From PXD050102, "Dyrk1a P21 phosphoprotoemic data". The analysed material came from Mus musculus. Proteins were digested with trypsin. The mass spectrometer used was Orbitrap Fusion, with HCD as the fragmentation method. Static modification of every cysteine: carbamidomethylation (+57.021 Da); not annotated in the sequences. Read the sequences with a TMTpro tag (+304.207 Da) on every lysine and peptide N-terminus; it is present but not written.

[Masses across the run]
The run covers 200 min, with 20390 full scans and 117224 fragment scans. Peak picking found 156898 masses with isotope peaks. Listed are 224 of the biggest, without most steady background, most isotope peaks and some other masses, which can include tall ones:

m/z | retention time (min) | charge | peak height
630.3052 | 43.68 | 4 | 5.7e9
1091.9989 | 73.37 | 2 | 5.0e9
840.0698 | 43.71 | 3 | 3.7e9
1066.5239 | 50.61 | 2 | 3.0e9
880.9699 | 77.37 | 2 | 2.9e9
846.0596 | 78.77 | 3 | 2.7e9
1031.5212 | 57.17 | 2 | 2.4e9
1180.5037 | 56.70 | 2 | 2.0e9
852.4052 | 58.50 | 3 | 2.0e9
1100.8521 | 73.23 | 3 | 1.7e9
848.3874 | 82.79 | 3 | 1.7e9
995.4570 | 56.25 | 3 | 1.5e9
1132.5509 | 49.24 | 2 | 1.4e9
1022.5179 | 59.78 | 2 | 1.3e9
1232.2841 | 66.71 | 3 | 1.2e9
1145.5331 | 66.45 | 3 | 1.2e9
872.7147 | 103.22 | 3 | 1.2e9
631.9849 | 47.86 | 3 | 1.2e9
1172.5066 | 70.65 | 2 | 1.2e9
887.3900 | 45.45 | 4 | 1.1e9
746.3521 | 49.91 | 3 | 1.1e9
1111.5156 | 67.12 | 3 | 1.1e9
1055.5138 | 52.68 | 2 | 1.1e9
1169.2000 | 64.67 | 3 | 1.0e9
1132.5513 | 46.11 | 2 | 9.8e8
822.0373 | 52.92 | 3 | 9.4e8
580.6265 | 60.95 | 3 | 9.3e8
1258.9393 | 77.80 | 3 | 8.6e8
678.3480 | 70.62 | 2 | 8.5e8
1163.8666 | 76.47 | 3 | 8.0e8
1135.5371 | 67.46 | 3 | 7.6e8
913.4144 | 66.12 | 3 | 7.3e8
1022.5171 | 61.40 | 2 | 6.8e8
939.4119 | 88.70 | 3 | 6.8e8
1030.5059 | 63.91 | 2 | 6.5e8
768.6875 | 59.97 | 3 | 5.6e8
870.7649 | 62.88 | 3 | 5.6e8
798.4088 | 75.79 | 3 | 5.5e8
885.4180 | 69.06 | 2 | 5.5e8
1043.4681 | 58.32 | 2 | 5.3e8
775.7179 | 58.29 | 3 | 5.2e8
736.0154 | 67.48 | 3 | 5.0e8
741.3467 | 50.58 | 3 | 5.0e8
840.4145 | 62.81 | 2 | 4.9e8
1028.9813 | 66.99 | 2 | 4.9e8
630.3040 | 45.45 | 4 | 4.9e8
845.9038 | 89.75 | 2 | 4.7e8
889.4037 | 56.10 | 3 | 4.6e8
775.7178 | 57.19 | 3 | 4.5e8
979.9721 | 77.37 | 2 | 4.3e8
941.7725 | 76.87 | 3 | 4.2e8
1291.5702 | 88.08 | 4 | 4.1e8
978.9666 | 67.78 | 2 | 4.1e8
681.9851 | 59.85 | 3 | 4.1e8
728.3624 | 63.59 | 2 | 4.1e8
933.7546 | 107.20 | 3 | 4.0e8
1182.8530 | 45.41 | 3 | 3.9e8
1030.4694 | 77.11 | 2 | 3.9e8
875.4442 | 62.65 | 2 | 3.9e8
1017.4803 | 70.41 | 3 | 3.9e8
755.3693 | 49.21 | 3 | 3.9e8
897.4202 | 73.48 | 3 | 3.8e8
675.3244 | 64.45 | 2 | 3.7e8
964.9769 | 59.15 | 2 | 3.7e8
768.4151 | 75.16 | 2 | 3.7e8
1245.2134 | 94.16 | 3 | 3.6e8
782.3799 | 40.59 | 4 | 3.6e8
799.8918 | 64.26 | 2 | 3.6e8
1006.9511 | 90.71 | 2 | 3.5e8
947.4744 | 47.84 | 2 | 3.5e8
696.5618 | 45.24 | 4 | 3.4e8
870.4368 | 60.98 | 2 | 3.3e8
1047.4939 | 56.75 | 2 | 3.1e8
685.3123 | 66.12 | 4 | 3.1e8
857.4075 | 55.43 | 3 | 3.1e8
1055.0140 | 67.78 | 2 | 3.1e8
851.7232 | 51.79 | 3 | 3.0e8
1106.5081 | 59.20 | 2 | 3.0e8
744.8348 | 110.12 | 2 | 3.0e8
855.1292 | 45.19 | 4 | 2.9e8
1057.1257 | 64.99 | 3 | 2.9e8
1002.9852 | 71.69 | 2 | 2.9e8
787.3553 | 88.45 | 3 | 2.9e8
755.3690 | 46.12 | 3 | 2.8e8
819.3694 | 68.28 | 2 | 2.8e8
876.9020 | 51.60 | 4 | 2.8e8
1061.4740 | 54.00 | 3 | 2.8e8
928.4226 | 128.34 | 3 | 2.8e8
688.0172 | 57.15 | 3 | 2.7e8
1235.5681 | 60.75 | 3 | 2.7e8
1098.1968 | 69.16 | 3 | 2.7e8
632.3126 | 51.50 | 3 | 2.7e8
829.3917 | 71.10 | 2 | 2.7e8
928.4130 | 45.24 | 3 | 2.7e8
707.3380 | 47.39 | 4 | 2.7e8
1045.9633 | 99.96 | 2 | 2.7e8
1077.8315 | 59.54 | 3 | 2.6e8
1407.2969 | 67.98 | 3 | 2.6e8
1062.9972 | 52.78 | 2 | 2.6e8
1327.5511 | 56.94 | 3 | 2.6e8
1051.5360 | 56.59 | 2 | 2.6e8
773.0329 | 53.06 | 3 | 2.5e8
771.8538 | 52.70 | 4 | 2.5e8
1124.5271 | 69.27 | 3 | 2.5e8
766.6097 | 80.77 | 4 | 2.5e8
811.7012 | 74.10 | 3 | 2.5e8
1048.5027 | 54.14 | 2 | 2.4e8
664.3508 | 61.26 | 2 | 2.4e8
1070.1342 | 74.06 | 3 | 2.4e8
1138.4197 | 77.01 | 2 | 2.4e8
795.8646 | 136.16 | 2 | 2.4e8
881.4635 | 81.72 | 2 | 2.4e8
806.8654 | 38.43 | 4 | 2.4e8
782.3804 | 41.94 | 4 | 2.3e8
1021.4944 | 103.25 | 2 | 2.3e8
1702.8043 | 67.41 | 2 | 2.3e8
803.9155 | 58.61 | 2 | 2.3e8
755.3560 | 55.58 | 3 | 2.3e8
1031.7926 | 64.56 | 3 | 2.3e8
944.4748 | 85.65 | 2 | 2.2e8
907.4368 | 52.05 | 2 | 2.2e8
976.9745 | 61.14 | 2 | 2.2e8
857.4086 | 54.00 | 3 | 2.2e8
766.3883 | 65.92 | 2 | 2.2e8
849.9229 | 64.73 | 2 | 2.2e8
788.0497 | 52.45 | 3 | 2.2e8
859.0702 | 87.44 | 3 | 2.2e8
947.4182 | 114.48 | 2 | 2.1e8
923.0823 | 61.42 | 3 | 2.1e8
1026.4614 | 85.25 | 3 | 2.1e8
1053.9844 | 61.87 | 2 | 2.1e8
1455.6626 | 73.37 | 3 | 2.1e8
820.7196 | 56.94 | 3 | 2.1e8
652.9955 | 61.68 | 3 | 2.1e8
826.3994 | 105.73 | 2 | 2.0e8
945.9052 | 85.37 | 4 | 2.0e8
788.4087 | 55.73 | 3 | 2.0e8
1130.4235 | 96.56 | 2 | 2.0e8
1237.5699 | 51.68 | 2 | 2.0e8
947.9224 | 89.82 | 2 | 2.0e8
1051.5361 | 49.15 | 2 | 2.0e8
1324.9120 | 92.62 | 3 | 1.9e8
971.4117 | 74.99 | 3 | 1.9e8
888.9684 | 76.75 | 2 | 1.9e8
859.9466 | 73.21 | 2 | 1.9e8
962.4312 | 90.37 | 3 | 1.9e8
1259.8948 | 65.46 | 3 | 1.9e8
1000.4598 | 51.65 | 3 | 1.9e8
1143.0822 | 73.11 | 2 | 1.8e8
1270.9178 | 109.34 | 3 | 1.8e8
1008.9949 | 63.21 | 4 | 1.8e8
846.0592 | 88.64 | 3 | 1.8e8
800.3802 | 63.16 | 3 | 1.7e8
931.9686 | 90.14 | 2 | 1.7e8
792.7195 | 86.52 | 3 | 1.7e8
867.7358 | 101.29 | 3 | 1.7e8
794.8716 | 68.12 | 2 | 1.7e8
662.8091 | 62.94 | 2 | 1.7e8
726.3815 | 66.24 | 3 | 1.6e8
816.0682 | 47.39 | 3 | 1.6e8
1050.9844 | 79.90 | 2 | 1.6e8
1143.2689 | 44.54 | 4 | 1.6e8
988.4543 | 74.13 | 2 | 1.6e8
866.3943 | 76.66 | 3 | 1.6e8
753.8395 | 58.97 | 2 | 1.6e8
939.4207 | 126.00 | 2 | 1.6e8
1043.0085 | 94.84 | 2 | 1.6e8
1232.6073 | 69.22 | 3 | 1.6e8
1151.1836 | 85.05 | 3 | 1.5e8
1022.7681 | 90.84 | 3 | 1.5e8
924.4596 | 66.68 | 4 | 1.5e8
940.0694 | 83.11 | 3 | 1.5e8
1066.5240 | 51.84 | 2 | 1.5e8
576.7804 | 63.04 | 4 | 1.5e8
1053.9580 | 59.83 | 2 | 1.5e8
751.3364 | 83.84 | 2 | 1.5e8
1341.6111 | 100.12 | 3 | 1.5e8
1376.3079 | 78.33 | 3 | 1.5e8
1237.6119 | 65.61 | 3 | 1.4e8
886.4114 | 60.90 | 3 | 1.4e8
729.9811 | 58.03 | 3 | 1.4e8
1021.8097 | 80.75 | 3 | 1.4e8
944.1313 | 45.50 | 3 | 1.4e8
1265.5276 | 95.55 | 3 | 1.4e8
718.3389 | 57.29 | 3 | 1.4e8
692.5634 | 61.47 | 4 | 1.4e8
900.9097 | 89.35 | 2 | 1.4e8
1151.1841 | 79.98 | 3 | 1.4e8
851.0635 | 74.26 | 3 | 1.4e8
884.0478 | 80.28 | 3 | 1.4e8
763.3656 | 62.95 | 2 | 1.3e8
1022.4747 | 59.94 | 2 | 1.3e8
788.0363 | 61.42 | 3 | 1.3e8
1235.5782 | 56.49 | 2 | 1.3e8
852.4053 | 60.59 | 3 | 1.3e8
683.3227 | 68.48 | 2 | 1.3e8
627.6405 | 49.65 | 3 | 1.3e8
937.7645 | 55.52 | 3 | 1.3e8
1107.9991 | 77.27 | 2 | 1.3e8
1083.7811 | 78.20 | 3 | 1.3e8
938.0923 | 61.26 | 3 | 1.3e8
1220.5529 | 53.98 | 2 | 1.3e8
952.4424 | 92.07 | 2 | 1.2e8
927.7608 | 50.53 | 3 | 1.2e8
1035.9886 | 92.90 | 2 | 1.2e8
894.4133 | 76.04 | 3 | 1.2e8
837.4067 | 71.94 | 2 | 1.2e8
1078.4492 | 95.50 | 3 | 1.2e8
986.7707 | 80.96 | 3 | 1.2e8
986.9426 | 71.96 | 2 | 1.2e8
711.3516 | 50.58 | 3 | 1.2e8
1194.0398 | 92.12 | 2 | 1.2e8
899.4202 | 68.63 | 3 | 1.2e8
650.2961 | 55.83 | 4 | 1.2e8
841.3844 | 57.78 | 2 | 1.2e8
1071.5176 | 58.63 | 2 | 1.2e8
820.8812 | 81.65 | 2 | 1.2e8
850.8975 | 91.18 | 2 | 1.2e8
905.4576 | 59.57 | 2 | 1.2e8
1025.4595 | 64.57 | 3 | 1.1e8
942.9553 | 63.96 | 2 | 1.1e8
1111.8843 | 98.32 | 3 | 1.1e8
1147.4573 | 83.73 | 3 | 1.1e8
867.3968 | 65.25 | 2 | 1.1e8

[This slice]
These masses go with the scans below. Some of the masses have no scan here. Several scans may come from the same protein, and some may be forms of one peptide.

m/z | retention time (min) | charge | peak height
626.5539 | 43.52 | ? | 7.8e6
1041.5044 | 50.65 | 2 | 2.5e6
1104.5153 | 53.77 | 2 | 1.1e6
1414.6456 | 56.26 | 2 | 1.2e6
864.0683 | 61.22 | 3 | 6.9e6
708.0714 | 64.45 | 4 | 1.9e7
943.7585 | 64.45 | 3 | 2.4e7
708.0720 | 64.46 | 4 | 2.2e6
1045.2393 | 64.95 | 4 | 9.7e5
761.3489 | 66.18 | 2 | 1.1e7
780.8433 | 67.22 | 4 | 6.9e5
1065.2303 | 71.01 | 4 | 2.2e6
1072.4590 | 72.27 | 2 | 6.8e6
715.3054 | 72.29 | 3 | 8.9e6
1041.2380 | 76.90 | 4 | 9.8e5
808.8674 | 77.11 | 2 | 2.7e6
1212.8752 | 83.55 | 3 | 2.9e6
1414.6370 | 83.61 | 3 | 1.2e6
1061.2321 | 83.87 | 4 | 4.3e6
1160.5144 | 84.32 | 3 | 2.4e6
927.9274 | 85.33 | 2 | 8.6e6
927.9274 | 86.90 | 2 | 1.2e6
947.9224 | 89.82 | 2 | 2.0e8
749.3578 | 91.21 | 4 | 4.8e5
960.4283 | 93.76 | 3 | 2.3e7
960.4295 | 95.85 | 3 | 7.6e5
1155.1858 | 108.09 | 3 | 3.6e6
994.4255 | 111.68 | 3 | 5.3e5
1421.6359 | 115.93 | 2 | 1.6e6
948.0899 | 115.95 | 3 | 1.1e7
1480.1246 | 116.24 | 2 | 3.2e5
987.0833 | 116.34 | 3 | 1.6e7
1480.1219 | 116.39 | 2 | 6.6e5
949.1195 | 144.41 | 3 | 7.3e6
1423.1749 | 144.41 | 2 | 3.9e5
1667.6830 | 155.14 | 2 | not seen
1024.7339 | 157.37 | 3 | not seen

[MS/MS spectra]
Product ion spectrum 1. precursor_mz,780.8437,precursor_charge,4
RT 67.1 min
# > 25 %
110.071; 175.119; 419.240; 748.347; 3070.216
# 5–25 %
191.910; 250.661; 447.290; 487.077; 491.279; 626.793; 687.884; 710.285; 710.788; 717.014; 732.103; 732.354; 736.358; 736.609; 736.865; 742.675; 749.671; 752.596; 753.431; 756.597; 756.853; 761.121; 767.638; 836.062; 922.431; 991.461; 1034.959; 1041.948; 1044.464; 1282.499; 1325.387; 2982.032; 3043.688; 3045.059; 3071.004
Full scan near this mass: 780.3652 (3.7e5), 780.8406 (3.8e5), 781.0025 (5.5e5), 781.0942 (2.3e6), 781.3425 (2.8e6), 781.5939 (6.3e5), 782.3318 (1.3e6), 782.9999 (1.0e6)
Assignments: y1 (175.119); y3 (419.240); y10 (1282.499); y11²⁺ (710.285); b3-H3PO4²⁺ (447.290); b12-NH3²⁺ (1034.959); imm(H) (110.071); y11²⁺+i (710.788)
Top hit: SKS[+79.9663]AS[+79.9663]EETLHSCNEEEDPFR
Certainty: 30%
Close rivals: S[+79.9663]KSAS[+79.9663]EETLHSCNEEEDPFR (20%); SKS[+79.9663]ASEET[+79.9663]LHSCNEEEDPFR (20%); S[+79.9663]KSASEET[+79.9663]LHSCNEEEDPFR (15%)
Localization is not certain.

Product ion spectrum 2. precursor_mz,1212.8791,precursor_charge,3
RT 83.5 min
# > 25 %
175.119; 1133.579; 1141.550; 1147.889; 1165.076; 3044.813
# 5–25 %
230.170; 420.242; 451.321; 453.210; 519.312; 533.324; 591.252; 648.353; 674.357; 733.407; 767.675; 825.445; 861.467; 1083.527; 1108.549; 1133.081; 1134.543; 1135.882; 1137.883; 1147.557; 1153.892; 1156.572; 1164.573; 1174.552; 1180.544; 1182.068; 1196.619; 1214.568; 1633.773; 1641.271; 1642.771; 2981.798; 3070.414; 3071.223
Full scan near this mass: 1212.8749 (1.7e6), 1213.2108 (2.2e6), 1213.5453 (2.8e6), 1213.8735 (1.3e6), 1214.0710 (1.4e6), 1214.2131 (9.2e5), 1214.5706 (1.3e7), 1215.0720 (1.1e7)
Assignments: y1 (451.321); y6 (1134.543); y10 (1633.773); b1 (420.242); b2 (519.312)
Top hit: DVYS[+79.9663]SCDTTGTGFLDQEELTQLCT[+79.9663]K
Certainty: 30%
Close rivals: DVYSS[+79.9663]CDTTGTGFLDQEELTQLCT[+79.9663]K (20%); DVY[+79.9663]SSCDTTGTGFLDQEELTQLCT[+79.9663]K (5%)
Localization is not certain.

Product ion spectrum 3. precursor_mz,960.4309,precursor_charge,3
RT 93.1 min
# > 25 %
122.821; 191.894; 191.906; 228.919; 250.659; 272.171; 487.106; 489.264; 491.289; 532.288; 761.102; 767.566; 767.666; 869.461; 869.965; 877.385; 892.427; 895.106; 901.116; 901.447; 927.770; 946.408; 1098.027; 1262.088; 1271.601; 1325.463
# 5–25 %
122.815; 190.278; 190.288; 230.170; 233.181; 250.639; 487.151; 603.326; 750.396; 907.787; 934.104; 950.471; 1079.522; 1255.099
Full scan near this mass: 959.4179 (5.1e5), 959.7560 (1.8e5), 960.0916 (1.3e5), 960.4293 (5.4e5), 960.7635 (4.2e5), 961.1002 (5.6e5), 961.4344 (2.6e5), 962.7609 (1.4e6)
Assignments: y2 (272.171); y4 (532.288); y5 (603.326); y6 (750.396); y8 (950.471); y9 (1079.522); y12²⁺ (869.461); y17-H3PO4²⁺ (1098.027); b2-H3PO4 (489.264); b6-H3PO4 (877.385); p-H3PO4³⁺ (927.770); y12²⁺+i (869.965)
Top hit: S[+79.9663]DGESDS[+79.9663]PEKEAEFAPYPR
Certainty: 55%
Close rivals: SDGES[+79.9663]DS[+79.9663]PEKEAEFAPYPR (45%)
Localization is not certain.

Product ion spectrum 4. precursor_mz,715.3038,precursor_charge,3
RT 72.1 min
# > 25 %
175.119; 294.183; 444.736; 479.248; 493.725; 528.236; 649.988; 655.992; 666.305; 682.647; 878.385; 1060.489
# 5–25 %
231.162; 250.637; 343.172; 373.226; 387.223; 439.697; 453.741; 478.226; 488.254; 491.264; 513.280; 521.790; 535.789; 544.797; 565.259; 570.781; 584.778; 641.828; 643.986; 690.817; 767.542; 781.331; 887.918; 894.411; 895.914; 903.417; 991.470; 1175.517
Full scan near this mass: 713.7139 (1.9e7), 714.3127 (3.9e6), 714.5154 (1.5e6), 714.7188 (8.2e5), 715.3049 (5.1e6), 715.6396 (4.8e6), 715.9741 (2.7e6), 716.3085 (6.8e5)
Assignments: y1 (175.119); y4 (478.226); y5 (565.259); y6 (666.305); y7 (781.331); y8 (878.385); y8²⁺ (439.697); y9 (991.470); b1²⁺ (231.162); b3²⁺ (343.172); b5²⁺ (493.725); y10-H3PO4 (1060.489); y11-H3PO4 (1175.517); b3-H3PO4²⁺ (294.183); b4-H3PO4²⁺ (387.223); b5-H3PO4²⁺ (444.736); b6-H3PO4²⁺ (528.236); b7-H3PO4²⁺ (584.778); b9-H3PO4²⁺ (690.817); p-H3PO4³⁺ (682.647)
Top hit: RGS[+79.9663]WDS[+79.9663]LPDTSSTDR
Certainty: 99%

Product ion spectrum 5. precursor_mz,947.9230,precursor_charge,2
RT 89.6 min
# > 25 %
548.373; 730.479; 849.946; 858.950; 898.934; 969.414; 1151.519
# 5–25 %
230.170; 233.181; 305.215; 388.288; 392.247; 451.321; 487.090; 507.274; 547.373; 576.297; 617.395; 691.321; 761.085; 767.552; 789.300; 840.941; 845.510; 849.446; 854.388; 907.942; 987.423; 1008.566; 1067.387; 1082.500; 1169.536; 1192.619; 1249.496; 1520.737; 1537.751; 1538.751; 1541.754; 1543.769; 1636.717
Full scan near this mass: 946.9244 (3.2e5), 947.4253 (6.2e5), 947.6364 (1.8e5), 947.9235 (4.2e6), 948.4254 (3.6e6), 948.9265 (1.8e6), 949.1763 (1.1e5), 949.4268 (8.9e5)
Assignments: y1 (451.321); y2 (548.373); b1 (392.247); b2 (507.274); b4 (789.300); b6 (1067.387); y3-H3PO4 (617.395); y4-H3PO4 (730.479); y5-H3PO4 (845.510); y6-H3PO4 (1008.566); b3-H3PO4 (576.297); b4-H3PO4 (691.321); b5-H3PO4 (854.388); b6-H3PO4 (969.414); b7-H3PO4 (1082.500); b8-H3PO4 (1249.496); p-H3PO4²⁺ (898.934); intact tag (305.215)
Top hit: SDS[+79.9663]DYDLS[+79.9663]PK
Certainty: 99%

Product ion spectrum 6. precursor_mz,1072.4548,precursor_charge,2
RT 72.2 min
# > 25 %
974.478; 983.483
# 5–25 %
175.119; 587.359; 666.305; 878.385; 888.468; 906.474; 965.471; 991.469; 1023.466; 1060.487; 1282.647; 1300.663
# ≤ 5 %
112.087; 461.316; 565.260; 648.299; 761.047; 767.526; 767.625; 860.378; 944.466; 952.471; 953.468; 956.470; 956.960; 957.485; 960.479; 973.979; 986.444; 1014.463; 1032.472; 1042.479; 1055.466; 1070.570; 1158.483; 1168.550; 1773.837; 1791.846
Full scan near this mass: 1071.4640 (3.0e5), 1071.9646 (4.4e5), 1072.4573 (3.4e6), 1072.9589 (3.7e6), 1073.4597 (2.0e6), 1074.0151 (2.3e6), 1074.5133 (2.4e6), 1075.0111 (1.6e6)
The same neutral mass as scan 4, in a different charge state and at about the same time. Recurring here: scan 4's y1, y5, y6, y8 and y9.
Assignments: y1 (175.119); y5 (565.260); y6 (666.305); y8 (878.385); y9 (991.469); b1 (461.316); b5 (986.444); y6-H2O (648.299); y8-H2O (860.378); y10-H3PO4 (1060.487); b3-H3PO4 (587.359); b5-H3PO4 (888.468); b6-H3PO4 (1055.466); b7-H3PO4 (1168.550); p-H3PO4²⁺ (1023.466); imm(R-NH3) (112.087)
Top hit: RGS[+79.9663]WDS[+79.9663]LPDTSSTDR
Certainty: 99%

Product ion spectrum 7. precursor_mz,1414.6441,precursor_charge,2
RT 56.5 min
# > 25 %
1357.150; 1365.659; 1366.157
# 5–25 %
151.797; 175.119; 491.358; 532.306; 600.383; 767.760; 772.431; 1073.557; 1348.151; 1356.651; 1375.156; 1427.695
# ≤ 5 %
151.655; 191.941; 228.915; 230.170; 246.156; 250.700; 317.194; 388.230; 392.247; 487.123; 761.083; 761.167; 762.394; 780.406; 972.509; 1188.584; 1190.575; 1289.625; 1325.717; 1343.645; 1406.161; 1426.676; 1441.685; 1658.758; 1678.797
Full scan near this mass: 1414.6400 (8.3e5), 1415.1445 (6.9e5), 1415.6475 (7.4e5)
Assignments: y1 (175.119); y2 (246.156); y3 (317.194); y4 (388.230); y6 (600.383); y8 (772.431); y10 (972.509); y11 (1073.557); y12 (1188.584); y13 (1289.625); b1 (392.247); b5 (780.406); b3-H2O (532.306); b5-H2O (762.394); b9-H3PO4 (1190.575); b11-H3PO4 (1441.685); p-H3PO4²⁺ (1365.659); p-H3PO4²⁺+i (1366.157)
Top hit: SASTES[+79.9663]GFHNHTDTAEGDVLAAAR
Certainty: 65%
Close rivals: SAS[+79.9663]TESGFHNHTDTAEGDVLAAAR (30%)
Localization is not certain.

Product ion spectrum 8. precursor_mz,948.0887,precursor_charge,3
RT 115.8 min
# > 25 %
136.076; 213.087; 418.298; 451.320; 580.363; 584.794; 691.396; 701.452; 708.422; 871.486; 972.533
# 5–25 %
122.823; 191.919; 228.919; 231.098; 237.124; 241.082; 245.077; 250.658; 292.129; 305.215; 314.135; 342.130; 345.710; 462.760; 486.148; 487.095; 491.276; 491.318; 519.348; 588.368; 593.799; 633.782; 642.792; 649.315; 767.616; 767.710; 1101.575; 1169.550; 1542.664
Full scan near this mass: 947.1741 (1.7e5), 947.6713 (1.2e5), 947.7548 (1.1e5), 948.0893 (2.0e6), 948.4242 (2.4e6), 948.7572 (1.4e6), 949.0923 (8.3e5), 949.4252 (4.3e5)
Assignments: y1 (451.320); y2 (580.363); y3 (708.422); y4 (871.486); y5 (972.533); y6 (1101.575); b1 (418.298); b2 (519.348); y3-NH3 (691.396); y3-H2O²⁺ (345.710); b3-H3PO4 (588.368); b4-H3PO4 (701.452); b8-H3PO4 (1169.550); b11-H3PO4 (1542.664); int ET-H2O (213.087); int ET (231.098); int DE (245.077); int YQ (292.129); imm(Y) (136.076); intact tag (305.215)
Top hit: LTS[+79.9663]IGS[+79.9663]DEDEETETYQEK
Certainty: 98%

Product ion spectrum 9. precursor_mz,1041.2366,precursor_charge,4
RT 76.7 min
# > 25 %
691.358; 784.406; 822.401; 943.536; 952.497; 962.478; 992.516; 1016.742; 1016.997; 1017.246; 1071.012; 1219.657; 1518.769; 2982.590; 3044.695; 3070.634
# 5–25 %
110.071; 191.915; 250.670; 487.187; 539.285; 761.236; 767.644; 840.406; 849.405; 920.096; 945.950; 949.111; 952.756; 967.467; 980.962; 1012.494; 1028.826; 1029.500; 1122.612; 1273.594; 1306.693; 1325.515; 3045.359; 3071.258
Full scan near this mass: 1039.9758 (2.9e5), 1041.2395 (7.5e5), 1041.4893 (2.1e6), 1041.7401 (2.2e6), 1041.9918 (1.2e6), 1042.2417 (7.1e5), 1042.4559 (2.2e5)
Assignments: y7 (784.406); y9 (952.497); y11 (1122.612); y12 (1219.657); y13 (1306.693); y15 (1518.769); y20²⁺ (962.478); b4 (691.358); b5 (822.401); b15²⁺ (980.962); b16²⁺ (1029.500); b24³⁺ (952.756); b17-H3PO4²⁺ (1071.012); b22-H3PO4²⁺ (1273.594); p-H3PO4⁴⁺ (1016.742); imm(H) (110.071); p-H3PO4⁴⁺+i (1016.997); p-H3PO4⁴⁺+2i (1017.246)
Top hit: AAEDMPEAEQDLERAPT[+79.9663]PGGGHPDSPGLPAPAGQQQR
Certainty: 90%

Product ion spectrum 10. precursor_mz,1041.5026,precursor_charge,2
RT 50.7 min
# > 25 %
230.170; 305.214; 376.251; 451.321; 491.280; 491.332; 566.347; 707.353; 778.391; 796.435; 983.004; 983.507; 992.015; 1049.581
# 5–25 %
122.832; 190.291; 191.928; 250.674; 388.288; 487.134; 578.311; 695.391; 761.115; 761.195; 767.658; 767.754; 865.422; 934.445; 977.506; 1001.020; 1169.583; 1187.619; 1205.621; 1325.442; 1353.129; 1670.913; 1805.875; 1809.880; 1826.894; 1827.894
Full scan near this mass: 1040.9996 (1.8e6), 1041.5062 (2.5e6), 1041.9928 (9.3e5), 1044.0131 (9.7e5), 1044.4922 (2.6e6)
Assignments: y1 (451.321); y2 (566.347); y3 (695.391); y4 (796.435); y7 (1049.581); b1 (376.251); b2 (491.280); b3 (578.311); b4 (707.353); b5 (778.391); b6 (865.422); b7-H3PO4 (934.445); p-H3PO4²⁺ (992.015); intact tag (305.214)
Top hit: ADSEASS[+79.9663]GPVTEDK selected as M+1
Certainty: 98%

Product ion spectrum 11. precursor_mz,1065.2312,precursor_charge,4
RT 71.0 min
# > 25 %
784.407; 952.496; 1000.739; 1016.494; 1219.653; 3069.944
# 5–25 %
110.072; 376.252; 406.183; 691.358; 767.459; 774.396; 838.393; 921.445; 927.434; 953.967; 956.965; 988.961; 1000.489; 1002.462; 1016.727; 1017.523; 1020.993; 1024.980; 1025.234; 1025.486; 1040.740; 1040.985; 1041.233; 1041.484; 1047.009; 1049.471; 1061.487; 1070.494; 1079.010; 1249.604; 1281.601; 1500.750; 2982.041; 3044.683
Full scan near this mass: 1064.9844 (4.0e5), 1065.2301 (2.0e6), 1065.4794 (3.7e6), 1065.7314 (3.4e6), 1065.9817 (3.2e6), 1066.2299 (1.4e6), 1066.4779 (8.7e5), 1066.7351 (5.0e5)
Compared with scan 9, this peptide measures about 95.98 Da heavier. Recurring here: that scan's b4, y7, y9 and y12.
Assignments: y7 (784.407); y9 (952.496); y12 (1219.653); y20²⁺ (1002.462); b1 (376.252); b4 (691.358); b5 (838.393); b15²⁺ (988.961); y15-H3PO4 (1500.750); b5-CH4SO (774.396); b7-CH4SO (1000.489); b17-H3PO4²⁺ (1079.010); b22-H3PO4²⁺ (1281.601); p-H3PO4⁴⁺ (1040.740); int PGGGH (406.183); imm(H) (110.072); p-H3PO4⁴⁺+i (1040.985); p-H3PO4⁴⁺+2i (1041.233); p-H3PO4⁴⁺+3i (1041.484)
Top hit: AAEDM[+15.9949]PEAEQDLERAPT[+79.9663]PGGGHPDS[+79.9663]PGLPAPAGQQQR
Certainty: 90%

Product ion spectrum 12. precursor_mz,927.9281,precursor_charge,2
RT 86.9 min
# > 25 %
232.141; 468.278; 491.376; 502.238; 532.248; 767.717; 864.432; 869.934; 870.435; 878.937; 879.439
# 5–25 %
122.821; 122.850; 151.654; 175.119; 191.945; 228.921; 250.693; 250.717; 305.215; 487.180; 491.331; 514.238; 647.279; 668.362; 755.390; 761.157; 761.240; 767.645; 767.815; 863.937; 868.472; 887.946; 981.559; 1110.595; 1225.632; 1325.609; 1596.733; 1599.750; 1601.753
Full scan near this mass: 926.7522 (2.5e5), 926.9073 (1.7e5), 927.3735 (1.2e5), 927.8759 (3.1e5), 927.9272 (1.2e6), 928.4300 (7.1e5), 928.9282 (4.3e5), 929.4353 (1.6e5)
Assignments: y1 (175.119); y2 (232.141); b1 (468.278); b3 (668.362); b4 (755.390); b5 (868.472); b6 (981.559); b7 (1110.595); b8 (1225.632); y6-H3PO4 (532.248); y7-H3PO4 (647.279); p-H3PO4²⁺ (878.937); intact tag (305.215); p-H3PO4²⁺+i (879.439)
Top hit: YAESILEN[+0.9840]GS[+79.9663]SSGR
Certainty: 90%

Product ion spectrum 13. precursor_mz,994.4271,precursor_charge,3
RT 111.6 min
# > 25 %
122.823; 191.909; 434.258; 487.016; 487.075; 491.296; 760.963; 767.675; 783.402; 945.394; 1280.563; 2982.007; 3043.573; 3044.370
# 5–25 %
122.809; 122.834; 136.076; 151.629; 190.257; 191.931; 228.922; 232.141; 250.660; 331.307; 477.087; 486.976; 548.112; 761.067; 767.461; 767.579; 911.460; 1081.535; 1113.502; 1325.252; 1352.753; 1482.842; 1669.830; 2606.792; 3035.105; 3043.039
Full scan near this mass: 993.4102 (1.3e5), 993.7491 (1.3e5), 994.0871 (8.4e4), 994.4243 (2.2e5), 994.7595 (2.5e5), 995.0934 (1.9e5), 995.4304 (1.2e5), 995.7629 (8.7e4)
Assignments: y2 (232.141); y8 (945.394); b1 (434.258); b3 (783.402); b4 (911.460); b6-H3PO4 (1081.535); imm(Y) (136.076)
Top hit: EWYQS[+79.9663]TIPQSPS[+79.9663]PAPDDQEEGR
Certainty: 30%
Close rivals: EWYQS[+79.9663]TIPQS[+79.9663]PSPAPDDQEEGR (25%); EWYQSTIPQS[+79.9663]PS[+79.9663]PAPDDQEEGR (20%); EWYQST[+79.9663]IPQSPS[+79.9663]PAPDDQEEGR (10%)
Localization is not certain.

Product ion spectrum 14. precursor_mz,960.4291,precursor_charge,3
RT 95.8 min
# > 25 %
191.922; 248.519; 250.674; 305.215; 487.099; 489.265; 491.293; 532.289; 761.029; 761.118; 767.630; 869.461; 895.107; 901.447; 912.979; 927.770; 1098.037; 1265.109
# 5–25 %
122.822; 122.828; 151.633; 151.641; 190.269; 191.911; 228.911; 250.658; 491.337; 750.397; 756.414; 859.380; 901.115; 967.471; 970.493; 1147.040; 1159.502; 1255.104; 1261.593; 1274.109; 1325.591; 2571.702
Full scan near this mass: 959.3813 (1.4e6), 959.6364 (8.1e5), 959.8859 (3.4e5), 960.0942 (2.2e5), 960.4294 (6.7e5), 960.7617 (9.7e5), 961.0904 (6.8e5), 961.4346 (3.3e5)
Assignments: y4 (532.289); y6 (750.397); y10²⁺ (756.414); y12²⁺ (869.461); y13²⁺ (912.979); y14²⁺ (970.493); y17-H3PO4²⁺ (1098.037); b2-H3PO4 (489.265); p-H3PO4³⁺ (927.770); intact tag (305.215)
Top hit: S[+79.9663]DGES[+79.9663]DSPEKEAEFAPYPR
Certainty: 85%

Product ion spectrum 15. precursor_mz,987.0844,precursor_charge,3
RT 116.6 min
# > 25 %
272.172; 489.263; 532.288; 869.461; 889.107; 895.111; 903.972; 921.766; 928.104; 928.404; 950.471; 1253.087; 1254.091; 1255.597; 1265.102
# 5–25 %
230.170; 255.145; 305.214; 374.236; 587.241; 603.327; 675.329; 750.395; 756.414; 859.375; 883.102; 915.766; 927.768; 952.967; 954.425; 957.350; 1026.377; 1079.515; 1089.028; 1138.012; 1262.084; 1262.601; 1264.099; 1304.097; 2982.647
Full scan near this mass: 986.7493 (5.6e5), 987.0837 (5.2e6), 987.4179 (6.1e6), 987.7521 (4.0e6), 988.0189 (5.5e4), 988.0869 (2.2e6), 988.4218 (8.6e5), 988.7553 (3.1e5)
Relative to scan 14, this peptide measures about 79.97 Da heavier. Recurring here: that scan's y4, y6, y10²⁺ and y12²⁺. Shifted by that mass, divided by the ion's charge: scan 14's y13²⁺ to 952.967.
Assignments: y2 (272.172); y4 (532.288); y5 (603.327); y6 (750.395); y8 (950.471); y9 (1079.515); y10²⁺ (756.414); y12²⁺ (869.461); y13²⁺ (952.967); b2 (587.241); y2-NH3 (255.145); y13-H3PO4²⁺ (903.972); y17-H3PO4²⁺ (1138.012); b2-H3PO4 (489.263); b4-H3PO4 (675.329); b6-H3PO4 (957.350); p-H3PO4³⁺ (954.425); intact tag (305.214)
Top hit: S[+79.9663]DGES[+79.9663]DS[+79.9663]PEKEAEFAPYPR
Certainty: 99%

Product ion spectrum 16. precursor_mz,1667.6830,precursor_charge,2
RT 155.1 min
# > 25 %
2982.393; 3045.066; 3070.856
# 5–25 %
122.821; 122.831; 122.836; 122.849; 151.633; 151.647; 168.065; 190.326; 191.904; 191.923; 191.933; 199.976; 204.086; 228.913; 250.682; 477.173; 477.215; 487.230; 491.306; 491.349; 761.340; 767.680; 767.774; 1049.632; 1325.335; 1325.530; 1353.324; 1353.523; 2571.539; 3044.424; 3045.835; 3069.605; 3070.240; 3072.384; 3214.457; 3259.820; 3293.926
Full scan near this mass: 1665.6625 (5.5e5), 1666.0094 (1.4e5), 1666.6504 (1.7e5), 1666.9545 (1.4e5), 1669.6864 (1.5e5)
Assignments: -
Top hit: no reliable match

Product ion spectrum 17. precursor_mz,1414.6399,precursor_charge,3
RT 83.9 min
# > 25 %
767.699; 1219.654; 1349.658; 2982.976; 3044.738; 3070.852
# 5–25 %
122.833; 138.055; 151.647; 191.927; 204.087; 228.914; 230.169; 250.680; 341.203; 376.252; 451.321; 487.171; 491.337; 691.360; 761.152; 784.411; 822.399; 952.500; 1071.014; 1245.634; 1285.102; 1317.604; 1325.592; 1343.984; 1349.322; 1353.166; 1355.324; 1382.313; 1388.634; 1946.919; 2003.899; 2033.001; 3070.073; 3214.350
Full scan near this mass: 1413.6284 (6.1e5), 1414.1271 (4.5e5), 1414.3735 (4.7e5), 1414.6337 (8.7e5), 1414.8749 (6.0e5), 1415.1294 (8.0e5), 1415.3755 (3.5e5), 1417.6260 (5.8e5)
Against scan 9, the neutral mass is about 79.98 Da heavier. Shared peaks include that scan's b4, b5, y7, y9 and y12.
Assignments: y7 (784.411); y9 (952.500); y12 (1219.654); y20 (2003.899); b1 (376.252); b4 (691.360); b5 (822.399); b17-H3PO4²⁺ (1071.014)
Top hit: AAEDMPEAEQDLERAPT[+79.9663]PGGGHPDS[+79.9663]PGLPAPAGQQQR
Certainty: 60%

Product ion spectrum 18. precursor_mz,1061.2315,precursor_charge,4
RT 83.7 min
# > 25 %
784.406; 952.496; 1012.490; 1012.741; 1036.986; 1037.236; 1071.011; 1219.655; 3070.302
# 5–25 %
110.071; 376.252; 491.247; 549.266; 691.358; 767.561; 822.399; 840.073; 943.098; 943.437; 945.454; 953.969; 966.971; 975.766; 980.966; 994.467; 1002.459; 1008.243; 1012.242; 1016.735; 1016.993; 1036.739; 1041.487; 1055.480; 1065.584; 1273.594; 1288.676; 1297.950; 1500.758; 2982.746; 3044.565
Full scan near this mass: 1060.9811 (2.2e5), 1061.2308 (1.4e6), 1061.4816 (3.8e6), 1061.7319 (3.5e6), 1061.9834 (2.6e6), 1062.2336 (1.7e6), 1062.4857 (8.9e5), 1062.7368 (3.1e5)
Relative to scan 9, the neutral mass is about 79.98 Da heavier. Recurring here: scan 9's b4, b5, b15²⁺, y7, y9 and y12. Shifted by that mass, divided by the ion's charge: scan 9's y20²⁺ to 1002.459.
Assignments: y7 (784.406); y9 (952.496); y10 (1065.584); y12 (1219.655); y20²⁺ (1002.459); b1 (376.252); b4 (691.358); b5 (822.399); b14²⁺ (945.454); b15²⁺ (980.966); y13-H3PO4 (1288.676); y15-H3PO4 (1500.758); b17-H3PO4²⁺ (1071.011); b22-H3PO4²⁺ (1273.594); p-H3PO4⁴⁺ (1036.739); imm(H) (110.071); p-H3PO4⁴⁺+i (1036.986); p-H3PO4⁴⁺+2i (1037.236)
Top hit: AAEDMPEAEQDLERAPT[+79.9663]PGGGHPDS[+79.9663]PGLPAPAGQQQR
Certainty: 90%

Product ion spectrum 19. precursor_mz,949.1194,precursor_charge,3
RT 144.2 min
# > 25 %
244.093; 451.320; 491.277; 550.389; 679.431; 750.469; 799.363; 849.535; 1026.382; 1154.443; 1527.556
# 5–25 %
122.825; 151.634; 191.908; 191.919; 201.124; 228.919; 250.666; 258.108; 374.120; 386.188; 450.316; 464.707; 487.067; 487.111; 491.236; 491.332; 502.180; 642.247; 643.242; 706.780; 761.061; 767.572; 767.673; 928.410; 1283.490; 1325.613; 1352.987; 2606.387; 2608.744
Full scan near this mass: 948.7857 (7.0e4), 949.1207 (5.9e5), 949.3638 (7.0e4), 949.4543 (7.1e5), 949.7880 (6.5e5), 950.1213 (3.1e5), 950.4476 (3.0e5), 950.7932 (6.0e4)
Assignments: y1 (451.320); y2 (550.389); y3 (679.431); y4 (750.469); y5 (849.535); b5 (1026.382); b6 (1154.443); b7 (1283.490); b9 (1527.556); b4-H3PO4 (799.363); b5-H3PO4 (928.410); int DQ (244.093); int EQ (258.108); int EED (374.120); int QEED (502.180)
Top hit: M[+15.9949]DS[+79.9663]YEQEEDIDQIVAEVK
Certainty: 98%

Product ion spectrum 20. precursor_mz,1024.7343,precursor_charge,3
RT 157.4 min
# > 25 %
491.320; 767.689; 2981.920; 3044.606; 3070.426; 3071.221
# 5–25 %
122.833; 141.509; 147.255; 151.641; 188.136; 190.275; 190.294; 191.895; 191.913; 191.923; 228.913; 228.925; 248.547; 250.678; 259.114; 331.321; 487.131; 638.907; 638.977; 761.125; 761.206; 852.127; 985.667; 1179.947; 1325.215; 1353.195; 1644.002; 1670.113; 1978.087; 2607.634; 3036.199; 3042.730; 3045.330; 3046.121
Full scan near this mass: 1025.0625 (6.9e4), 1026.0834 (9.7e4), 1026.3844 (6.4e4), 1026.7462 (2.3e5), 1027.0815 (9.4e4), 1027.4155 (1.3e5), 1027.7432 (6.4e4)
Assignments: -
Top hit: unidentified

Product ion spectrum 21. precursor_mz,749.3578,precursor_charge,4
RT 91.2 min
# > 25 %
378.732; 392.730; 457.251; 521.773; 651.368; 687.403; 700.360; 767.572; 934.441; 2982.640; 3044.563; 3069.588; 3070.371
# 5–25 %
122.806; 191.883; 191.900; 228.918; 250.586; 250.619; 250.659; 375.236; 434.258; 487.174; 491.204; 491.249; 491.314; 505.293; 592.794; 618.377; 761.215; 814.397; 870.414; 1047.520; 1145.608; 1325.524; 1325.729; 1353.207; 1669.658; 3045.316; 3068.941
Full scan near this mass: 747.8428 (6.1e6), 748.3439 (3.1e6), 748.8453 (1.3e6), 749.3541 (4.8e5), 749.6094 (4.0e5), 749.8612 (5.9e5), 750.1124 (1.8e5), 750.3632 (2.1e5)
Assignments: y3 (375.236); y8 (934.441); y9 (1047.520); y10²⁺ (592.794); y14²⁺ (814.397); b1 (434.258); b2 (505.293); b3 (618.377); b4-H3PO4 (687.403)
Top hit: EALS[+79.9663]PEEVQSVQEHLGYHSDSLR
Certainty: 90%

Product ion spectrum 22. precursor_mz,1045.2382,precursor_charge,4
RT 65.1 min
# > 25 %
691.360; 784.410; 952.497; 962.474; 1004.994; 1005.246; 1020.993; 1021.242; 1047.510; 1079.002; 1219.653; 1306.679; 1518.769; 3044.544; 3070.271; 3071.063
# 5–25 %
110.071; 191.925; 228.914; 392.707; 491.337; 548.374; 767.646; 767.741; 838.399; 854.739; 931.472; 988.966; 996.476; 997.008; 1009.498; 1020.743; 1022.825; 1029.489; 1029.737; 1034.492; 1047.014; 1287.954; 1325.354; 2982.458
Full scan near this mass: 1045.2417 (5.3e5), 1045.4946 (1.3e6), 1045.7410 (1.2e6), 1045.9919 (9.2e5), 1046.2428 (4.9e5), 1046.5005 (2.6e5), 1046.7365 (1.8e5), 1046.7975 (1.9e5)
Relative to scan 11, the neutral mass is about 79.97 Da lighter. The peaks in common include that scan's b4, b5, b15²⁺, y7, y9 and y12. Shifted by that mass, divided by the ion's charge: scan 11's y20²⁺ to 962.474.
Assignments: y7 (784.410); y7²⁺ (392.707); y9 (952.497); y12 (1219.653); y13 (1306.679); y15 (1518.769); y20²⁺ (962.474); b4 (691.360); b5 (838.399); b15²⁺ (988.966); b17-H3PO4²⁺ (1079.002); p-H3PO4⁴⁺ (1020.743); imm(H) (110.071); p-H3PO4⁴⁺+i (1020.993); p-H3PO4⁴⁺+2i (1021.242)
Top hit: AAEDM[+15.9949]PEAEQDLERAPT[+79.9663]PGGGHPDSPGLPAPAGQQQR
Certainty: 90%

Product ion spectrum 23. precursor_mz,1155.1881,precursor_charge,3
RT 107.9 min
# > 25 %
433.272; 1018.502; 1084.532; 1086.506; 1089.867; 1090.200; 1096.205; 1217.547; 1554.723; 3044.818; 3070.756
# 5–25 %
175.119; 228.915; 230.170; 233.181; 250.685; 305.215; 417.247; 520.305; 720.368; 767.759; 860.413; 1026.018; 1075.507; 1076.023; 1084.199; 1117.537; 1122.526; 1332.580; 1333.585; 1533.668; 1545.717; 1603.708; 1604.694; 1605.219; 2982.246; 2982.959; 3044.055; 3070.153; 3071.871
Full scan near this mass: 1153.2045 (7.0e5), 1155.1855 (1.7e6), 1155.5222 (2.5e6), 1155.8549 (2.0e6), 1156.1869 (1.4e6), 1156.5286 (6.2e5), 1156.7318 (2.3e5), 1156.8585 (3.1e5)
Assignments: y1 (175.119); y3 (417.247); y7 (860.413); y9 (1086.506); y10 (1217.547); y11 (1332.580); y14 (1603.708); y15²⁺ (1018.502); y16²⁺ (1076.023); b1 (433.272); b2 (520.305); b4-H3PO4 (720.368); p-H3PO4³⁺ (1122.526); intact tag (305.215); y11+i (1333.585)
Top hit: QSMS[+79.9663]SQS[+79.9663]LDKAAEDMPEAEQDLER
Certainty: 45%
Close rivals: QSMS[+79.9663]S[+79.9663]QSLDKAAEDMPEAEQDLER (40%); QSMSS[+79.9663]QS[+79.9663]LDKAAEDMPEAEQDLER (10%)
Localization is not certain.

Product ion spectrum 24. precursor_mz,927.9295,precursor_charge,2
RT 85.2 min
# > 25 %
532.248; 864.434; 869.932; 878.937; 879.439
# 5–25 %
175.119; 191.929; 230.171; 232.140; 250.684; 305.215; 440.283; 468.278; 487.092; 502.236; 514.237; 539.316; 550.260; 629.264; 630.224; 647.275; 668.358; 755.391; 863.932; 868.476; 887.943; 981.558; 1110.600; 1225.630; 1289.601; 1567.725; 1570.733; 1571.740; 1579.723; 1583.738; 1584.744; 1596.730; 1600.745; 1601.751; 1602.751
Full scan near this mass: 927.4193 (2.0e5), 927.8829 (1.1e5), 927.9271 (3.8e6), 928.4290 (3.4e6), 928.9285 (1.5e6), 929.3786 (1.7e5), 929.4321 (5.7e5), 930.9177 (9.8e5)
The same precursor as scan 12, but 2 min earlier. Shared peaks include that scan's b3, b4, b5, b6, b7, b8, y1 and y2.
Assignments: y1 (175.119); y2 (232.140); y6 (630.224); b1 (468.278); b2 (539.316); b3 (668.358); b4 (755.391); b5 (868.476); b6 (981.558); b7 (1110.600); b8 (1225.630); y6-H3PO4 (532.248); y7-H3PO4 (647.275); y13-H3PO4 (1289.601); a1 (440.283); p-H3PO4²⁺ (878.937); intact tag (305.215); p-H3PO4²⁺+i (879.439)
Top hit: YAESILEN[+0.9840]GS[+79.9663]SSGR
Certainty: 90%

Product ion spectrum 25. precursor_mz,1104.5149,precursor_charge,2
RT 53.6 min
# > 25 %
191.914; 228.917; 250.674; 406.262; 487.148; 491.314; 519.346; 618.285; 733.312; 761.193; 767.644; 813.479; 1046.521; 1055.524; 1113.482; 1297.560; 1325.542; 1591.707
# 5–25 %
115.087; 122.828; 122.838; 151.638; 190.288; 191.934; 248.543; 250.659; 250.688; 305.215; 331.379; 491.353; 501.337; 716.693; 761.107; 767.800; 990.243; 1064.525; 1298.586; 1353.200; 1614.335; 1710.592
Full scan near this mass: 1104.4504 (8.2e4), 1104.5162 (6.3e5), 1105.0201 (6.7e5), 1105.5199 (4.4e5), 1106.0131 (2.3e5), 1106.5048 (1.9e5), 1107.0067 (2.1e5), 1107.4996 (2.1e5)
Assignments: y5 (618.285); y6 (733.312); y10 (1113.482); y12 (1297.560); b1 (406.262); b2 (519.346); y15-H3PO4 (1591.707); b2-H2O (501.337); b5-H3PO4 (813.479); a2 (491.353); p-H3PO4²⁺ (1055.524); intact tag (305.215)
Top hit: TIPQS[+79.9663]PSPAPDDQEEGR
Certainty: 90%

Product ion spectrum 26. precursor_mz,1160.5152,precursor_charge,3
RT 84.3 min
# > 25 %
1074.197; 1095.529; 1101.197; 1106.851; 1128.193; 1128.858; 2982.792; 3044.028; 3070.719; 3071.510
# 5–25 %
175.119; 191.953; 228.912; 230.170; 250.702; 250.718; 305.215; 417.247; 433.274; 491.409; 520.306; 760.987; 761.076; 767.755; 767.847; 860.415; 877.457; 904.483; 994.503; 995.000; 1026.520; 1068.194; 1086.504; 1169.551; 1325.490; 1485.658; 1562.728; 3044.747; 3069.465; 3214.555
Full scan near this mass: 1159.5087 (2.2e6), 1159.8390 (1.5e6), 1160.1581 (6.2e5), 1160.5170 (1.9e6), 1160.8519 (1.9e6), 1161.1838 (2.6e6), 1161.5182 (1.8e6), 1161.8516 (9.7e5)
Assignments: y1 (175.119); y3 (417.247); y7 (860.415); y9 (1086.504); b1 (433.274); b2 (520.306); y10-CH4SO (1169.551); intact tag (305.215)
Top hit: QSMS[+79.9663]SQS[+79.9663]LDKAAEDM[+15.9949]PEAEQDLER
Certainty: 30%
Close rivals: QSMS[+79.9663]S[+79.9663]QSLDKAAEDM[+15.9949]PEAEQDLER (25%); QSMSS[+79.9663]QS[+79.9663]LDKAAEDM[+15.9949]PEAEQDLER (20%); QSM[+15.9949]S[+79.9663]S[+79.9663]QSLDKAAEDMPEAEQDLER (10%)
Localization is not certain.

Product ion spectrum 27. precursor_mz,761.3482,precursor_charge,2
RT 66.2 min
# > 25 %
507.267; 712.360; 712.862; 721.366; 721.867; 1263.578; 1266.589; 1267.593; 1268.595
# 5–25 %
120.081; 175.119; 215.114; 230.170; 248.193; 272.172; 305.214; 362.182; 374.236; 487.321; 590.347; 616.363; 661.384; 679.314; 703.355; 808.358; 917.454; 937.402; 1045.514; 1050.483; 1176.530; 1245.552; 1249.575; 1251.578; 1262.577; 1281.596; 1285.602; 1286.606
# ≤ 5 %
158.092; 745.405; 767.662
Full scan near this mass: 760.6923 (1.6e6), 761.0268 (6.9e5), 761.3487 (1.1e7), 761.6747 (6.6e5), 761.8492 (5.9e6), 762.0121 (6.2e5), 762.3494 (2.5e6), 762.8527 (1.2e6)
Assignments: y1 (175.119); y5 (507.267); y7 (679.314); y8 (808.358); y9 (937.402); y10 (1050.483); y1-NH3 (158.092); y2-NH3 (215.114); y3-NH3 (362.182); b2-H3PO4 (487.321); b3-H3PO4 (616.363); b4-H3PO4 (745.405); b6-H3PO4 (917.454); b8-H3PO4 (1045.514); p-H3PO4²⁺ (712.360); imm(F) (120.081); intact tag (305.214); p-H3PO4²⁺+i (712.862)
Top hit: S[+79.9663]IEEGDGAFGR
Certainty: 99%

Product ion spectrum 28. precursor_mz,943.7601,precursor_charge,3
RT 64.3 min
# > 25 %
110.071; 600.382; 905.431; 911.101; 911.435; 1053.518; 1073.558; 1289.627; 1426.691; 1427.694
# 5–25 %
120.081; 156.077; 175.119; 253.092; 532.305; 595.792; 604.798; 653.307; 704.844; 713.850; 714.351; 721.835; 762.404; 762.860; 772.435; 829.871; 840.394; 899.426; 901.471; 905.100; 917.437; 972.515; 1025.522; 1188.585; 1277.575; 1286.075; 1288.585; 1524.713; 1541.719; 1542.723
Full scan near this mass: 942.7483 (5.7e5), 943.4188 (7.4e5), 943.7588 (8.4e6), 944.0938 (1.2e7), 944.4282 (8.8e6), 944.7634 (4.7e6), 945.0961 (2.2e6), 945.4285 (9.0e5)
Assignments: y1 (175.119); y6 (600.382); y8 (772.435); y9 (901.471); y10 (972.515); y11 (1073.558); y12 (1188.585); y13 (1289.627); y14 (1426.691); y14²⁺ (713.850); y15 (1541.719); y14-H2O²⁺ (704.844); b3-H2O (532.305); b8-H3PO4 (1053.518); b9-H3PO4²⁺ (595.792); b10-H3PO4²⁺ (653.307); b11-H3PO4²⁺ (721.835); b13-H3PO4²⁺ (829.871); p-H3PO4³⁺ (911.101); int HN[+0.9840] (253.092); imm(H) (110.071); imm(F) (120.081); y14²⁺+i (714.351); p-H3PO4³⁺+i (911.435); y14+i (1427.694); y15+i (1542.723)
Top hit: SASTES[+79.9663]GFHN[+0.9840]HTDTAEGDVLAAAR
Certainty: 90%

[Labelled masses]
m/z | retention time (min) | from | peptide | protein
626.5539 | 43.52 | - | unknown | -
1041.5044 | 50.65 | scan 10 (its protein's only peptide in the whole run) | ADSEASS[+79.9663]GPVTEDK selected as M+1 | Srgap1 (rests on one peptide)
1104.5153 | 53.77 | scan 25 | TIPQS[+79.9663]PSPAPDDQEEGR | Pde4d
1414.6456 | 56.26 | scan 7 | SASTES[+79.9663]GFHNHTDTAEGDVLAAAR (site uncertain) | Apba1
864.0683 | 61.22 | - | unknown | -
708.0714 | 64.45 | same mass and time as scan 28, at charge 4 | SASTES[+79.9663]GFHN[+0.9840]HTDTAEGDVLAAAR | Apba1
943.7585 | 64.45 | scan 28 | SASTES[+79.9663]GFHN[+0.9840]HTDTAEGDVLAAAR | Apba1
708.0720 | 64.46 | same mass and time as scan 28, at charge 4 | SASTES[+79.9663]GFHN[+0.9840]HTDTAEGDVLAAAR | Apba1
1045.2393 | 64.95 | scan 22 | AAEDM[+15.9949]PEAEQDLERAPT[+79.9663]PGGGHPDSPGLPAPAGQQQR | Apba1
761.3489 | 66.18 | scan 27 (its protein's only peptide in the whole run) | S[+79.9663]IEEGDGAFGR | Gigyf1 (rests on one peptide)
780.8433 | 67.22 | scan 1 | SKS[+79.9663]AS[+79.9663]EETLHSCNEEEDPFR (site uncertain) | Pde4d
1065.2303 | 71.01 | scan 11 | AAEDM[+15.9949]PEAEQDLERAPT[+79.9663]PGGGHPDS[+79.9663]PGLPAPAGQQQR | Apba1
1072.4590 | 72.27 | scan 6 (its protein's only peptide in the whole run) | RGS[+79.9663]WDS[+79.9663]LPDTSSTDR | Lurap1 (rests on one peptide)
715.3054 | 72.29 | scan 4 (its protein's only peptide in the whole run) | RGS[+79.9663]WDS[+79.9663]LPDTSSTDR | Lurap1 (rests on one peptide)
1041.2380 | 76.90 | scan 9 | AAEDMPEAEQDLERAPT[+79.9663]PGGGHPDSPGLPAPAGQQQR | Apba1
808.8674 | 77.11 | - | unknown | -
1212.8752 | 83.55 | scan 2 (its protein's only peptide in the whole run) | DVYS[+79.9663]SCDTTGTGFLDQEELTQLCT[+79.9663]K (only a guess) | Ninl, if the peptide is right (rests on one peptide)
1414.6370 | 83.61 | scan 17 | AAEDMPEAEQDLERAPT[+79.9663]PGGGHPDS[+79.9663]PGLPAPAGQQQR (uncertain) | Apba1, if the peptide is right
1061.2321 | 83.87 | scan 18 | AAEDMPEAEQDLERAPT[+79.9663]PGGGHPDS[+79.9663]PGLPAPAGQQQR | Apba1
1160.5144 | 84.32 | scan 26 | QSMS[+79.9663]SQS[+79.9663]LDKAAEDM[+15.9949]PEAEQDLER (site uncertain) | Apba1
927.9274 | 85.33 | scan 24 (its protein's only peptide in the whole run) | YAESILEN[+0.9840]GS[+79.9663]SSGR | Hectd4 (rests on one peptide)
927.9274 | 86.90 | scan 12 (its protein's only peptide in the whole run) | YAESILEN[+0.9840]GS[+79.9663]SSGR | Hectd4 (rests on one peptide)
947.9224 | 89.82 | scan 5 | SDS[+79.9663]DYDLS[+79.9663]PK | Pde4d
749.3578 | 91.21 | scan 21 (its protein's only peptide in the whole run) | EALS[+79.9663]PEEVQSVQEHLGYHSDSLR | Ciapin1 (rests on one peptide)
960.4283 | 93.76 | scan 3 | S[+79.9663]DGESDS[+79.9663]PEKEAEFAPYPR (site uncertain) | Apba1
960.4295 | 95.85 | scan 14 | S[+79.9663]DGES[+79.9663]DSPEKEAEFAPYPR | Apba1
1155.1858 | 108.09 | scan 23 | QSMS[+79.9663]SQS[+79.9663]LDKAAEDMPEAEQDLER (site uncertain) | Apba1
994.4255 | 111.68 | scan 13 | EWYQS[+79.9663]TIPQSPS[+79.9663]PAPDDQEEGR (only a guess) | Pde4d, if the peptide is right
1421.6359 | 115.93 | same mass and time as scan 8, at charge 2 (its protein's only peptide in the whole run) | LTS[+79.9663]IGS[+79.9663]DEDEETETYQEK | Slc12a6 (rests on one peptide)
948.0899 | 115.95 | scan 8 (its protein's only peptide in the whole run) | LTS[+79.9663]IGS[+79.9663]DEDEETETYQEK | Slc12a6 (rests on one peptide)
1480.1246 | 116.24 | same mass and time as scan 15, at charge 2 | S[+79.9663]DGES[+79.9663]DS[+79.9663]PEKEAEFAPYPR | Apba1
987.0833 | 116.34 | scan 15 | S[+79.9663]DGES[+79.9663]DS[+79.9663]PEKEAEFAPYPR | Apba1
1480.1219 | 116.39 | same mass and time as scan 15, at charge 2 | S[+79.9663]DGES[+79.9663]DS[+79.9663]PEKEAEFAPYPR | Apba1
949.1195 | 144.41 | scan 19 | M[+15.9949]DS[+79.9663]YEQEEDIDQIVAEVK | Apba1
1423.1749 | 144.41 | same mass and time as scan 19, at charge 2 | M[+15.9949]DS[+79.9663]YEQEEDIDQIVAEVK | Apba1
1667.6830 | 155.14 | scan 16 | unknown | -
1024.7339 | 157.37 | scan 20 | unknown | -

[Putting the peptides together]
- Scans 1, 5 and 25: 3 peptides of 3',5'-cyclic-AMP phosphodiesterase 4D (Pde4d, Q01063). These scans cover residues 12-31, 134-143 and 650-666 of its 747 residues. Scan 13 may belong here too.
- Scans 3, 7, 9, 11, 14, 15, 18, 19, 22, 23, 26 and 28: 5 peptides of Amyloid-beta A4 precursor protein-binding family A member 1 (Apba1, B2RUJ5). These scans cover residues 82-105 and 246-329 of its 842 residues. Scan 17 may belong here too.